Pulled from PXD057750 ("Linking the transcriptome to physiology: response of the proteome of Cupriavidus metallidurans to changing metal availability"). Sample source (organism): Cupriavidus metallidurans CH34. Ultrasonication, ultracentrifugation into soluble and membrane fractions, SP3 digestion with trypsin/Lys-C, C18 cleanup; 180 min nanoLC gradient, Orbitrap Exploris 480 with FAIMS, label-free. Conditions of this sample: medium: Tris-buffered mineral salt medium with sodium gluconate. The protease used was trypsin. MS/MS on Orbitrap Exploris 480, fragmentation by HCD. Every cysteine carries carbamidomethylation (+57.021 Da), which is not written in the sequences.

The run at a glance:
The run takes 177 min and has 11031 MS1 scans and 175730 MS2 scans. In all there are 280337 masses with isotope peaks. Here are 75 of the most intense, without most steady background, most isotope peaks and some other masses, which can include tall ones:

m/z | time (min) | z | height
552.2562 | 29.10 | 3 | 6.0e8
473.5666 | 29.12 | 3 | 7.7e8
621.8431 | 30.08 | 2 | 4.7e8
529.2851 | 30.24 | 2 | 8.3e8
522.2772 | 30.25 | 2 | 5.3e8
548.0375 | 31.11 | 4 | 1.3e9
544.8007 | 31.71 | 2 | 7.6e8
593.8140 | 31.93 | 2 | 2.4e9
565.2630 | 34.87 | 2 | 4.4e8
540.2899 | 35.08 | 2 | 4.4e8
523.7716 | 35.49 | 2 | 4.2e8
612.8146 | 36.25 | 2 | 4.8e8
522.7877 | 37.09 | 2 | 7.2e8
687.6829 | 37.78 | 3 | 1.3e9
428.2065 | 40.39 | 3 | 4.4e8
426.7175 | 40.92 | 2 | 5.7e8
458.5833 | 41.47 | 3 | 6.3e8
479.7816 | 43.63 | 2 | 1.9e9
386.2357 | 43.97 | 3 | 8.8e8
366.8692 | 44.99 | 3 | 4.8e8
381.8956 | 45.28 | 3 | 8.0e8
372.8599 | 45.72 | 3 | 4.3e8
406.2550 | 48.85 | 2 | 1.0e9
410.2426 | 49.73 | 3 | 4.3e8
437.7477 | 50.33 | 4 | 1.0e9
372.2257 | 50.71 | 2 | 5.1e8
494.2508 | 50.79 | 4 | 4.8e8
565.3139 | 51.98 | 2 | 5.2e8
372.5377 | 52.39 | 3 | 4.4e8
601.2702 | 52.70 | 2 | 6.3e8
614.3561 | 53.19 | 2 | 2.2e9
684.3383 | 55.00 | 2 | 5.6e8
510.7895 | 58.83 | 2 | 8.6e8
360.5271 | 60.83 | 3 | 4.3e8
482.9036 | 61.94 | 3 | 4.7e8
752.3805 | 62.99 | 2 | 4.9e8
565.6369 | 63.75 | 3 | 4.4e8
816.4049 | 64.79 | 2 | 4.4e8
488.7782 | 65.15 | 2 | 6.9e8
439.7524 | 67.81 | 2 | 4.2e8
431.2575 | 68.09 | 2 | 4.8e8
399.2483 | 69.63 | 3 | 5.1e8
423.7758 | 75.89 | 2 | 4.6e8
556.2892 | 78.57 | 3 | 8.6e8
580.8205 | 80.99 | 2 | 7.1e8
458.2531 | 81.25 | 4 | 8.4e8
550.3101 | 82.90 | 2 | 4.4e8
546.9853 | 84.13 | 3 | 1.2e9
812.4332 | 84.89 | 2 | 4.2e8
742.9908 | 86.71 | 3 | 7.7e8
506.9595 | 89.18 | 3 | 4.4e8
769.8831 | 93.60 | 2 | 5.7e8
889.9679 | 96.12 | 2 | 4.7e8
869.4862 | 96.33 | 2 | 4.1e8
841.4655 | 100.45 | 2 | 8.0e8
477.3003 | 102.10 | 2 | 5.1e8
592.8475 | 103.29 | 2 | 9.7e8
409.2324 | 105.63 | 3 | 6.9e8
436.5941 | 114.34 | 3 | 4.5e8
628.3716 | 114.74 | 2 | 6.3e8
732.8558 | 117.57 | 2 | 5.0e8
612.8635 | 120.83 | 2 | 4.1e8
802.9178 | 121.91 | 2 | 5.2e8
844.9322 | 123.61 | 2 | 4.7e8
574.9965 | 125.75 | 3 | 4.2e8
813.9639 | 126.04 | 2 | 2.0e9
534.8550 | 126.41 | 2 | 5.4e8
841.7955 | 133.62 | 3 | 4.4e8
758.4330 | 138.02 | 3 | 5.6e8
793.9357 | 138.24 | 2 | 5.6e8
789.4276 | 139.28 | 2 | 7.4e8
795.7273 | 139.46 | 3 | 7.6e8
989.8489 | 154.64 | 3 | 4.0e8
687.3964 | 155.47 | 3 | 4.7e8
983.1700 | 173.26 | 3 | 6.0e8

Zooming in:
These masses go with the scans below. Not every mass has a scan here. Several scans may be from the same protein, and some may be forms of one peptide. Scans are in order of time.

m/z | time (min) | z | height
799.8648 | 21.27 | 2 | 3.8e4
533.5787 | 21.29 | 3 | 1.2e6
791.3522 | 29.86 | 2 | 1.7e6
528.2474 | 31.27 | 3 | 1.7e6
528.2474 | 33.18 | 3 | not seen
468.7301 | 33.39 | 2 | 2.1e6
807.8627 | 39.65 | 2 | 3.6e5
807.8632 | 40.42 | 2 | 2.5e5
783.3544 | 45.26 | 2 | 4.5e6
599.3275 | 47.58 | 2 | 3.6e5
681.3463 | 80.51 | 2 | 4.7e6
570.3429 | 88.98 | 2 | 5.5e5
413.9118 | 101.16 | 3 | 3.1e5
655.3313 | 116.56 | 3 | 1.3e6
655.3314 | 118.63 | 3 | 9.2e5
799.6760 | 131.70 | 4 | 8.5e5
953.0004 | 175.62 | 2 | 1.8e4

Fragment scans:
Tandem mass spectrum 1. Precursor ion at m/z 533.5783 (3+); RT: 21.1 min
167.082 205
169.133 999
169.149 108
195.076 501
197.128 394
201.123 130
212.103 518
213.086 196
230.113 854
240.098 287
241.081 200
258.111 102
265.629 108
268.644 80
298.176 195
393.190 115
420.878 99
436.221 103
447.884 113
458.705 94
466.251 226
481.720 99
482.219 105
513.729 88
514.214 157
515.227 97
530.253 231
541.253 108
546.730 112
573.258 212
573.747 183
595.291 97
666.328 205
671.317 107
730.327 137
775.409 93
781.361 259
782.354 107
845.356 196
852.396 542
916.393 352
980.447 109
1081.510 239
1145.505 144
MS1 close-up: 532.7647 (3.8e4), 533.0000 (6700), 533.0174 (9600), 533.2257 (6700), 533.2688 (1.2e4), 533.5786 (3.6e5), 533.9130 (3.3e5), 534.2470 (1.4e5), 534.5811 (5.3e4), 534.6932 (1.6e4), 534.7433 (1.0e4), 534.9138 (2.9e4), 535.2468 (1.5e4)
Leading candidate: QEPVTQADAEHM[Oxidation]AR, secure
Peak identities: 230.113 is a(2), 240.098 is b(2)-H2O, 241.081 is b(2)-NH3, 258.111 is b(2), 265.629 is y(4)²⁺, 298.176 is PVT internal, 393.190 is y(3), 436.221 is b(4)-H2O, 458.705 is y(8)²⁺, 466.251 is y(4)-CH4SO, 513.729 is y(9)-H2O²⁺, 514.214 is y(9)-NH3²⁺, 530.253 is y(4), 541.253 is y(10)-CH4SO²⁺, 573.258 is y(10)²⁺, 671.317 is y(12)²⁺, 730.327 is y(6), 781.361 is y(7)-CH4SO, 845.356 is y(7), 852.396 is y(8)-CH4SO, 916.393 is y(8), 1081.510 is y(10)-CH4SO, 1145.505 is y(10)

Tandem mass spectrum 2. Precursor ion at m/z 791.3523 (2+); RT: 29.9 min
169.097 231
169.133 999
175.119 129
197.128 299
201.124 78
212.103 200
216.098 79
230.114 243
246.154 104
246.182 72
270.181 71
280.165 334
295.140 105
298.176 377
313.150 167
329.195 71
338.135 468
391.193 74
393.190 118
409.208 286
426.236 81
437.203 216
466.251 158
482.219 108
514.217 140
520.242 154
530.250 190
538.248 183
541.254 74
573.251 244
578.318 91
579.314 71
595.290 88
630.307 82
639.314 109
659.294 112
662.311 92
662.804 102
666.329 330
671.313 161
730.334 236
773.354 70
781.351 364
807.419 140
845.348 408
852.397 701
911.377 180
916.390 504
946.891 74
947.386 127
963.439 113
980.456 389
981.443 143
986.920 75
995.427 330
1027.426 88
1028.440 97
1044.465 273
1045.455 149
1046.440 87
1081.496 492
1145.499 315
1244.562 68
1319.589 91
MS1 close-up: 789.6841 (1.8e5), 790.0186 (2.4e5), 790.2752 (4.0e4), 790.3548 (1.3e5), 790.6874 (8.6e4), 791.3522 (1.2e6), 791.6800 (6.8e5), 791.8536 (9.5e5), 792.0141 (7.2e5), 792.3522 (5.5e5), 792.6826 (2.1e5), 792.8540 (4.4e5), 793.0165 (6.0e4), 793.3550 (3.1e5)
Compared with scan 1, the neutral mass is about 17.02 Da lighter. Shared peaks include scan 1's y(3), y(4), y(6), y(7), y(8), y(10), y(10)²⁺ and y(12)²⁺.
Leading candidate: [Gln->pyro-Glu]-QEPVTQADAEHM[Oxidation]AR, secure
Peak identities: 175.119 is y(1), 246.154 is y(2), 280.165 is PVT-H2O internal, 298.176 is PVT internal, 329.195 is y(3)-CH4SO, 338.135 is b(3), 393.190 is y(3), 409.208 is a(4), 426.236 is PVTQ internal, 437.203 is b(4), 466.251 is y(4)-CH4SO, 514.217 is y(9)-NH3²⁺, 520.242 is b(5)-H2O, 530.250 is y(4), 538.248 is b(5), 541.254 is y(10)-CH4SO²⁺, 573.251 is y(10)²⁺, 595.290 is y(5)-CH4SO, 639.314 is y(12)-CH4SO²⁺, 659.294 is y(5), 662.311 is y(12)-H2O²⁺, 662.804 is y(12)-NH3²⁺, 666.329 is y(6)-CH4SO, 671.313 is y(12)²⁺, 730.334 is y(6), 845.348 is y(7), 852.397 is y(8)-CH4SO, 916.390 is y(8), 980.456 is y(9)-CH4SO, 1027.426 is y(9)-NH3, 1044.465 is y(9), 1081.496 is y(10)-CH4SO, 1145.499 is y(10), 1244.562 is y(11)

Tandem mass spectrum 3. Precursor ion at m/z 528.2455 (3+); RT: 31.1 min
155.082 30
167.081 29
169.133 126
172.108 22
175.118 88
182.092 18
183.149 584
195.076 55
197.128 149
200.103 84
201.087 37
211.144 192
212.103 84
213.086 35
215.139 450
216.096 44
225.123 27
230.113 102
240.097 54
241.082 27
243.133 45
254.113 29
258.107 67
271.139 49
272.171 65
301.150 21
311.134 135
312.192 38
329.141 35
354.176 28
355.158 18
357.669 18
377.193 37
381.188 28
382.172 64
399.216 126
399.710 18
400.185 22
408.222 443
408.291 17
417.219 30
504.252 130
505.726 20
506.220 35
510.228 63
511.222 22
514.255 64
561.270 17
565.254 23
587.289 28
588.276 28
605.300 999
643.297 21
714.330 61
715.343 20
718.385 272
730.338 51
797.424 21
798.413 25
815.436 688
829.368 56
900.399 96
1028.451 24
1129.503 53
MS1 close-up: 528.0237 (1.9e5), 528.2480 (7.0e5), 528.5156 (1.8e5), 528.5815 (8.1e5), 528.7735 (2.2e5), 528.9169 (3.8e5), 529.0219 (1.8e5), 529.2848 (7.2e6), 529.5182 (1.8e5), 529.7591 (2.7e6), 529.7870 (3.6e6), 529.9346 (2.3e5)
Relative to scan 1, this peptide measures about 16.00 Da lighter. Shared peaks include scan 1's b(2). Shifted by that mass: that scan's y(3) to 377.193, y(4) to 514.255, y(6) to 714.330, y(7) to 829.368, y(8) to 900.399.
Leading candidate: QEPVTQADAEHMAR, probable
Peak identities: 175.118 is y(1), 230.113 is a(2), 240.097 is b(2)-H2O, 241.082 is b(2)-NH3, 258.107 is b(2), 355.158 is b(3), 357.669 is y(6)²⁺, 377.193 is y(3), 505.726 is y(9)-H2O²⁺, 506.220 is y(9)-NH3²⁺, 514.255 is y(4), 565.254 is y(10)²⁺, 643.297 is y(5), 714.330 is y(6), 829.368 is y(7), 900.399 is y(8), 1028.451 is y(9), 1129.503 is y(10)

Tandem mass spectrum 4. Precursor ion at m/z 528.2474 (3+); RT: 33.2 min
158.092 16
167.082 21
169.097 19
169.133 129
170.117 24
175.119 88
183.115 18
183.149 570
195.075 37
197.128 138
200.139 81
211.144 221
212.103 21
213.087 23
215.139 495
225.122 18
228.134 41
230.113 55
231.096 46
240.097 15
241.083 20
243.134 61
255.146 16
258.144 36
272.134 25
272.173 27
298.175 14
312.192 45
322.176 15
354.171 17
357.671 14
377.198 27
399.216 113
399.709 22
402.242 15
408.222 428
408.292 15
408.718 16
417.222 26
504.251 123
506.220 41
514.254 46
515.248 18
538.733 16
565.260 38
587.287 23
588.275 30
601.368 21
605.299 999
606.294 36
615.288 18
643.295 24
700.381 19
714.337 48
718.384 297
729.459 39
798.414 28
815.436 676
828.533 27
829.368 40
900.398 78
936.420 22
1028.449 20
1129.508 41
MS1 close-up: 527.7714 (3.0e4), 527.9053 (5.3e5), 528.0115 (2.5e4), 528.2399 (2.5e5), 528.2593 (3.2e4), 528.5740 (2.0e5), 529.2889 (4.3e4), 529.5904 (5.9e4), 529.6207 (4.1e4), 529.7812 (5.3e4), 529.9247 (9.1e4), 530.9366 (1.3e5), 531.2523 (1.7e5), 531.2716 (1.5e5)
The same precursor as scan 3, but 2 min later. The peaks in common include that scan's y(5), y(6), y(6)²⁺, y(7), y(8), y(9), y(10) and y(10)²⁺.
Leading candidate: QEPVTQADAEHMAR, probable
Peak identities: 158.092 is y(1)-NH3, 175.119 is y(1), 230.113 is a(2), 240.097 is b(2)-H2O, 241.083 is b(2)-NH3, 357.671 is y(6)²⁺, 377.198 is y(3), 506.220 is y(9)-NH3²⁺, 514.254 is y(4), 565.260 is y(10)²⁺, 643.295 is y(5), 714.337 is y(6), 829.368 is y(7), 900.398 is y(8), 1028.449 is y(9), 1129.508 is y(10)

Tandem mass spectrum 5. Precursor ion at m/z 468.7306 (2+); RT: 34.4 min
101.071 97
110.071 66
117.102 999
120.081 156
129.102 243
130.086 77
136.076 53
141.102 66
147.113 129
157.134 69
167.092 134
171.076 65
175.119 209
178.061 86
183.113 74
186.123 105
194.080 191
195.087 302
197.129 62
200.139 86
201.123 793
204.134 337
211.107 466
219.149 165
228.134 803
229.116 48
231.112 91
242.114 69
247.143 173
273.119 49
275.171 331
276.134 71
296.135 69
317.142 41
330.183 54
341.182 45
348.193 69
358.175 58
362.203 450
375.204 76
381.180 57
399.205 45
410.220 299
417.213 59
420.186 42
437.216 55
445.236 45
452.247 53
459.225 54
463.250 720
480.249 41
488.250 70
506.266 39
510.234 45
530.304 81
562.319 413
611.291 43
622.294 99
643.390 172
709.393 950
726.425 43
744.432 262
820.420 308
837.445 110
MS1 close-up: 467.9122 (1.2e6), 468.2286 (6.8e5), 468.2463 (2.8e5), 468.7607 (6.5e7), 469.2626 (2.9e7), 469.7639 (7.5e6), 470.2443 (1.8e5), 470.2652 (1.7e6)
Leading candidate: no reliable match
A peptide near this m/z would explain some peaks: VQFVTSAGK, charge 2, m/z 468.76; its peaks: 147.113 is y(1), 204.134 is y(2), 228.134 is b(2), 275.171 is y(3), 362.203 is y(4), 375.204 is b(3), 463.250 is y(5), 562.319 is y(6), 709.393 is y(7), 837.445 is y(8)

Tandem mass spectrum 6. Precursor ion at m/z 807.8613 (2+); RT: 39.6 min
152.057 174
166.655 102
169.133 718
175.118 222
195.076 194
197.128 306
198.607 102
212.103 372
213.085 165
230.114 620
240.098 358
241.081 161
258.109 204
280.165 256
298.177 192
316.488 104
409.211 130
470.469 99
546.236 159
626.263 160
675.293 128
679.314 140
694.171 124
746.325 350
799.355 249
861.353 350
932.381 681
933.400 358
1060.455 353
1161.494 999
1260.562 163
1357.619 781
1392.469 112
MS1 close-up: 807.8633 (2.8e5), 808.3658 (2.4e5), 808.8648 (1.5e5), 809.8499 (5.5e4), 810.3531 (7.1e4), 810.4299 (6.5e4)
Against scan 4, the neutral mass is about 31.99 Da heavier. The peaks in common include scan 4's y(1). Moved by the same mass: that scan's y(5) to 675.293, y(6) to 746.325, y(7) to 861.353, y(8) to 932.381, y(9) to 1060.455.
Leading candidate: QEPVTQADAEHM[Dioxidation]AR, probable
Peak identities: 169.133 is PV-CO internal, 175.118 is y(1), 197.128 is PV internal, 230.114 is a(2), 240.098 is b(2)-H2O, 241.081 is b(2)-NH3, 258.109 is b(2), 280.165 is PVT-H2O internal, 298.177 is PVT internal, 675.293 is y(5), 679.314 is y(12)²⁺, 746.325 is y(6), 799.355 is precursor-NH3²⁺, 861.353 is y(7), 932.381 is y(8), 1060.455 is y(9), 1161.494 is y(10), 1260.562 is y(11), 1357.619 is y(12)

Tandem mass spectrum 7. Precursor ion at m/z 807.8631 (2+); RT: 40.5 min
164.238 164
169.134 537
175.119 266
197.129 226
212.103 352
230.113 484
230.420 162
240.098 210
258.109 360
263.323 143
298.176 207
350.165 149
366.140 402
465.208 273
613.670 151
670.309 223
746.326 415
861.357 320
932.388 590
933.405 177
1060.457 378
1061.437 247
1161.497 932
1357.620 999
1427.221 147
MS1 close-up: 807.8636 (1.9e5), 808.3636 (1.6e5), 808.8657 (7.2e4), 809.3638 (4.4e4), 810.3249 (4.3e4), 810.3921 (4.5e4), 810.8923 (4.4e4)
Compared with scan 1, the neutral mass is about 16.00 Da heavier. Shared peaks include scan 1's b(2). Shifted by that mass: scan 1's y(6) to 746.326, y(7) to 861.357, y(8) to 932.388, y(10) to 1161.497.
Leading candidate: QEPVTQADAEH[Oxidation]M[Oxidation]AR, favoured
Peak identities: 169.134 is PV-CO internal, 175.119 is y(1), 197.129 is PV internal, 230.113 is a(2), 240.098 is b(2)-H2O, 258.109 is b(2), 298.176 is PVT internal, 670.309 is y(12)-H2O²⁺, 746.326 is y(6), 861.357 is y(7), 932.388 is y(8), 1060.457 is y(9), 1161.497 is y(10), 1357.620 is y(12)

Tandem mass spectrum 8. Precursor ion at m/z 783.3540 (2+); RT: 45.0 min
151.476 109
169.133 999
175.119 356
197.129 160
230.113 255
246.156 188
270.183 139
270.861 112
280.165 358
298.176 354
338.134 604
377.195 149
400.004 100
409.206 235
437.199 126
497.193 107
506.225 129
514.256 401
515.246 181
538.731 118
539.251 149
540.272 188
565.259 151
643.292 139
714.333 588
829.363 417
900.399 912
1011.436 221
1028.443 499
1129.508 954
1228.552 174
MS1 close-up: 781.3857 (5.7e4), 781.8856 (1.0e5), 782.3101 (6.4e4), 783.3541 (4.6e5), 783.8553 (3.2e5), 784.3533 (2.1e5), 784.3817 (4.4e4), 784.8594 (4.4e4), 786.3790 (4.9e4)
Compared with scan 2, the neutral mass is about 16.00 Da lighter. Shared peaks include scan 2's b(3), b(4), y(1) and y(2). Moved by the same mass: scan 2's y(3) to 377.195, y(4) to 514.256, y(5) to 643.292, y(6) to 714.333, y(7) to 829.363.
Leading candidate: [Gln->pyro-Glu]-QEPVTQADAEHMAR, secure
Peak identities: 169.133 is PV-CO internal, 175.119 is y(1), 197.129 is PV internal, 230.113 is TQ internal, 246.156 is y(2), 280.165 is PVT-H2O internal, 298.176 is PVT internal, 338.134 is b(3), 377.195 is y(3), 409.206 is a(4), 437.199 is b(4), 506.225 is y(9)-NH3²⁺, 514.256 is y(4), 565.259 is y(10)²⁺, 643.292 is y(5), 714.333 is y(6), 829.363 is y(7), 900.399 is y(8), 1011.436 is y(9)-NH3, 1028.443 is y(9), 1129.508 is y(10), 1228.552 is y(11)

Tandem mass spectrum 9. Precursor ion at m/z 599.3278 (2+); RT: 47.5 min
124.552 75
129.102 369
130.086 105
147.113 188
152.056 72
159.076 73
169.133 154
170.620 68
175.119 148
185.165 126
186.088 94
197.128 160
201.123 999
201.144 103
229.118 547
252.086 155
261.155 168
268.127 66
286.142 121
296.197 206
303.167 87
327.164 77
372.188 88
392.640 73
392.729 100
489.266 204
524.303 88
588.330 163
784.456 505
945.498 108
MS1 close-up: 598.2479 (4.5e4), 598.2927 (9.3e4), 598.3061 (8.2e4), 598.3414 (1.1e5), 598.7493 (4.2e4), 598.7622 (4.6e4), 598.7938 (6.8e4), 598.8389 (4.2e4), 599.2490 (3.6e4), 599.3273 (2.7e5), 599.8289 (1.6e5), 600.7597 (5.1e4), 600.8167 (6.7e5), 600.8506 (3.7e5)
Leading candidate: DLGQPVVVENK, secure
Peak identities: 129.102 is y(1)-H2O, 130.086 is y(1)-NH3, 147.113 is y(1), 169.133 is PV-CO internal, 186.088 is GQ internal, 197.128 is PV internal, 201.123 is a(2), 229.118 is b(2), 261.155 is y(2), 268.127 is b(3)-H2O, 286.142 is b(3), 296.197 is PVV internal, 372.188 is y(3)-H2O, 392.729 is y(7)²⁺, 489.266 is y(4), 588.330 is y(5), 784.456 is y(7)

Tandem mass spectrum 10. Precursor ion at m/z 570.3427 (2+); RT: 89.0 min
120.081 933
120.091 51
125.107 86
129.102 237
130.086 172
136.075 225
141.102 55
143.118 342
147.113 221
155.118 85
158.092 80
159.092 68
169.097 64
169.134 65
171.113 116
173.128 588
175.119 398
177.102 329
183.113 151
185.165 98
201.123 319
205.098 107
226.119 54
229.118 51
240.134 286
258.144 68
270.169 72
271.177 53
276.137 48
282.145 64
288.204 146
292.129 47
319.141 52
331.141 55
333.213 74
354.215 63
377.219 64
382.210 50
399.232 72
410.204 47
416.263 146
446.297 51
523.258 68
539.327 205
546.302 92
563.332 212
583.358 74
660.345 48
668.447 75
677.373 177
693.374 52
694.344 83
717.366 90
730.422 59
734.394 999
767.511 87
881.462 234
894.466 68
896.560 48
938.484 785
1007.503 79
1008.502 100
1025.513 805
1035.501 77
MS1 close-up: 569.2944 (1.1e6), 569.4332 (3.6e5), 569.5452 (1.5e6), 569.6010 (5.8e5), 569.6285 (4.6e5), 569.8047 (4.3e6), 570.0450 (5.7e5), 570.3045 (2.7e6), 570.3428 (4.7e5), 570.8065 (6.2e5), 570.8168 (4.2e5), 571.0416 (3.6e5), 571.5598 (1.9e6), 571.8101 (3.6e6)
Leading candidate: GSVEVVPALIR, probable
Peak identities: 158.092 is y(1)-NH3, 175.119 is y(1), 226.119 is b(3)-H2O, 271.177 is y(2)-NH3, 288.204 is y(2), 668.447 is y(6), 767.511 is y(7), 896.560 is y(8)
Likely also present: LSGFGNFQLR, charge 2, m/z 569.80; its peaks: 201.123 is b(2), 258.144 is b(3), 416.263 is y(3), 563.332 is y(4), 677.373 is y(5), 734.394 is y(6), 881.462 is y(7), 938.484 is y(8), 1025.513 is y(9)

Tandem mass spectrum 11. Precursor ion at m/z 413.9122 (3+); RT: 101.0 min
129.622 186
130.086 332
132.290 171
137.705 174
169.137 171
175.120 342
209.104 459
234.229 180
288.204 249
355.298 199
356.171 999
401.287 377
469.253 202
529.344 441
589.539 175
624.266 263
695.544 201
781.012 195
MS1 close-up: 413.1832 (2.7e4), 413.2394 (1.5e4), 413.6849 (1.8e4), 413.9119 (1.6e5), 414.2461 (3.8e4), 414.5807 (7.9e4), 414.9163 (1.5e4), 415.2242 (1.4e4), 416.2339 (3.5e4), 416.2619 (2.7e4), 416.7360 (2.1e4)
Leading candidate: AHFLIEQLIR, secure
Peak identities: 175.120 is y(1), 209.104 is b(2), 288.204 is y(2), 356.171 is b(3), 401.287 is y(3), 469.253 is b(4), 529.344 is y(4)

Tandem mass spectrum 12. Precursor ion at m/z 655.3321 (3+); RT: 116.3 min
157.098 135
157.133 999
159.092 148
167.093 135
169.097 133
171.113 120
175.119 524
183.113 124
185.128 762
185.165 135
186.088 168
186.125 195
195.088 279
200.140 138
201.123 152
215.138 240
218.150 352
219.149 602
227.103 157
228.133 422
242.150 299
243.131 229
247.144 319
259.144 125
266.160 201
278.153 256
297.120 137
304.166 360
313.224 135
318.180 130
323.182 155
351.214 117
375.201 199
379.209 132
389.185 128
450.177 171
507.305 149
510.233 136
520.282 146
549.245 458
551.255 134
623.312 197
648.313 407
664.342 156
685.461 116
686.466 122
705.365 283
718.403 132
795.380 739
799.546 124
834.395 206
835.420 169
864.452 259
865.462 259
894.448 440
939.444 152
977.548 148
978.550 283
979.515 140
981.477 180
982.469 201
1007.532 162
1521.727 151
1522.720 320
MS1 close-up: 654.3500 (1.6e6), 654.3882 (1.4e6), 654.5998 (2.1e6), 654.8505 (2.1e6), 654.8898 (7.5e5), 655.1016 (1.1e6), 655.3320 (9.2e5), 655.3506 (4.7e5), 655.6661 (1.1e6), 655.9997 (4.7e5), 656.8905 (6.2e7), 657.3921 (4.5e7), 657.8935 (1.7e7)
Leading candidate: IAEEVENATIVFVVCDR, secure
Peak identities: 157.133 is a(2), 175.119 is y(1), 185.128 is b(2), 389.185 is y(6)-H2O²⁺, 450.177 is y(3), 549.245 is y(4), 648.313 is y(5), 795.380 is y(6), 894.448 is y(7), 939.444 is b(9)-H2O, 1007.532 is y(8)
Likely also present: LAGVFVAIGHKPNTDLFEGQLEMK, charge 4, m/z 654.35; its peaks: 242.150 is b(3), 278.153 is y(2), 520.282 is y(4), 981.477 is y(8), 1521.727 is y(13)

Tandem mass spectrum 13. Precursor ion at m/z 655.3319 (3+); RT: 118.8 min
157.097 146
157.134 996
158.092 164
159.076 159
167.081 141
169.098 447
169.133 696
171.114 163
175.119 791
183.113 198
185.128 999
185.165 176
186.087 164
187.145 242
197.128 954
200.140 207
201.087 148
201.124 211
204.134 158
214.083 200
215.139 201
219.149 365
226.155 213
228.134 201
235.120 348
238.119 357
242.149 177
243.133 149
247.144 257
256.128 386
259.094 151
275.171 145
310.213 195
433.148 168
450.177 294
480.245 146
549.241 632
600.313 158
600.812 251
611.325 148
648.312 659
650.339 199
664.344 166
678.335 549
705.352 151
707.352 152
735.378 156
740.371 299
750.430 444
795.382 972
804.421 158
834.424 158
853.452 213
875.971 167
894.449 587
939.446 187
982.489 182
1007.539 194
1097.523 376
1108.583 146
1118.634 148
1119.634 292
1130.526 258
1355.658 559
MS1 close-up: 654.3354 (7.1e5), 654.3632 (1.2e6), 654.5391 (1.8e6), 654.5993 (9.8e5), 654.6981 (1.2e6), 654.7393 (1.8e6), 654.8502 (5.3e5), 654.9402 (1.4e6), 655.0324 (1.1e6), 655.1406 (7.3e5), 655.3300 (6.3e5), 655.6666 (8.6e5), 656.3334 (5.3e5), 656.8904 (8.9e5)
The same precursor as scan 12, but 2 min later. Shared peaks include that scan's b(2), y(1), y(3), y(4), y(5), y(6), y(7) and y(8).
Leading candidate: IAEEVENATIVFVVCDR, secure
Peak identities: 157.134 is a(2), 158.092 is y(1)-NH3, 175.119 is y(1), 185.128 is b(2), 433.148 is y(3)-NH3, 450.177 is y(3), 549.241 is y(4), 648.312 is y(5), 795.382 is y(6), 894.449 is y(7), 939.446 is b(9)-H2O, 982.489 is precursor²⁺, 1007.539 is y(8), 1108.583 is y(9)

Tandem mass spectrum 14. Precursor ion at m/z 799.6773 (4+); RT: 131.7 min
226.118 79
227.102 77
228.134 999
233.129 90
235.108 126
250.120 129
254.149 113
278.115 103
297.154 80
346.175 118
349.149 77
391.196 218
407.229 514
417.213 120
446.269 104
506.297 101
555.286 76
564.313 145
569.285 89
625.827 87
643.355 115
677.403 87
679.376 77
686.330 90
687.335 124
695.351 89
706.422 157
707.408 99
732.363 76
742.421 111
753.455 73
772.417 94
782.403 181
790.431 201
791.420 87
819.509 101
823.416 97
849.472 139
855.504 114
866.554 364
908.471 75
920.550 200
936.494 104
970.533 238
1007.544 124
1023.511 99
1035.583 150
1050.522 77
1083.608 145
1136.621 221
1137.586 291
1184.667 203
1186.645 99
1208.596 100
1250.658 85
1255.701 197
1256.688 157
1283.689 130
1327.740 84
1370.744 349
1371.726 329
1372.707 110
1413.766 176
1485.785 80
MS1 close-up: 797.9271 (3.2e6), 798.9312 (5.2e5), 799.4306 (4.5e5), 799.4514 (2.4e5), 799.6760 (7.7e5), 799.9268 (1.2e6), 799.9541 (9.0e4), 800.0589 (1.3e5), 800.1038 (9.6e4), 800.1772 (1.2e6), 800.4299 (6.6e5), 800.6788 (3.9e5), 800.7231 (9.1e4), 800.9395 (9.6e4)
Leading candidate: LNYASGGIGSAAHLSGAALASAATIDLVHVPYK, probable
Peak identities: 228.134 is b(2), 349.149 is NYA internal, 391.196 is b(3), 407.229 is y(3), 506.297 is y(4), 643.355 is y(5), 742.421 is y(6), 790.431 is y(15)-H2O²⁺, 855.504 is y(7), 970.533 is y(8), 1083.608 is y(9), 1184.667 is y(10), 1255.701 is y(11), 1413.766 is y(13)

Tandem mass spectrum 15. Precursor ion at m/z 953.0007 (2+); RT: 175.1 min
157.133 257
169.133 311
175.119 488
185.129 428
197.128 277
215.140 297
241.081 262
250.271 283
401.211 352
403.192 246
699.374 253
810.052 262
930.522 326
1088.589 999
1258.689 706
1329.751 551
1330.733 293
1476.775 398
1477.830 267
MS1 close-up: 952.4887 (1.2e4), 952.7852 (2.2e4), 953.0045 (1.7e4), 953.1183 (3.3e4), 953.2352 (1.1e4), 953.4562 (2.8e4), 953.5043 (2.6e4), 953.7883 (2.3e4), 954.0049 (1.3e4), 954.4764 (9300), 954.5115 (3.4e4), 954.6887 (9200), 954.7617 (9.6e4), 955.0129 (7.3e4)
Leading candidate: EEGIFAGISAAGALCVALR, probable
Peak identities: 157.133 is AL-CO internal, 175.119 is y(1), 185.129 is AL internal, 241.081 is b(2)-H2O, 930.522 is y(9), 1088.589 is y(11), 1258.689 is y(13), 1329.751 is y(14), 1476.775 is y(15)

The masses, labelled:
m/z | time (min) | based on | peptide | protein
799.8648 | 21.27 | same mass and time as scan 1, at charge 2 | QEPVTQADAEHM[Oxidation]AR | cysM
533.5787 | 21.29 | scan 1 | QEPVTQADAEHM[Oxidation]AR | cysM
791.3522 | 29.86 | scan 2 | [Gln->pyro-Glu]-QEPVTQADAEHM[Oxidation]AR | cysM
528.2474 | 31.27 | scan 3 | QEPVTQADAEHMAR | cysM
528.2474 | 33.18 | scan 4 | QEPVTQADAEHMAR | cysM
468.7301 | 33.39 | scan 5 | unlabelled | -
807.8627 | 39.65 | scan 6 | QEPVTQADAEHM[Dioxidation]AR | cysM
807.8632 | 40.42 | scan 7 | QEPVTQADAEH[Oxidation]M[Oxidation]AR (uncertain) | cysM, if the peptide is right
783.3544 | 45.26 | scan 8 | [Gln->pyro-Glu]-QEPVTQADAEHMAR | cysM
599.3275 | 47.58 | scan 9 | DLGQPVVVENK | bug
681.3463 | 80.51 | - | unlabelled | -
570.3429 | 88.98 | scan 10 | GSVEVVPALIR | bug
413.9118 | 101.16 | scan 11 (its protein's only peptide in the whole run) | AHFLIEQLIR | aceE (rests on one peptide)
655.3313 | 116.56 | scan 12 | IAEEVENATIVFVVCDR | cysM
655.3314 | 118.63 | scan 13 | IAEEVENATIVFVVCDR | cysM
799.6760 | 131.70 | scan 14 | LNYASGGIGSAAHLSGAALASAATIDLVHVPYK | bug
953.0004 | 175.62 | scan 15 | EEGIFAGISAAGALCVALR | cysM

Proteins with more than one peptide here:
- Scans 1, 2, 3, 4, 6, 8, 12, 13 and 15: 3 peptides of Cysteine synthase (cysM, Q1LQF9). These scans cover residues 246-259 and 264-299 of its 311 residues. Scan 7 may belong here too.
- Scans 9, 10 and 14: 3 peptides of Extra-cytoplasmic solute receptor UPF0065 (bug, Q1LCL9). These scans cover residues 66-76 and 161-204 of its 333 residues.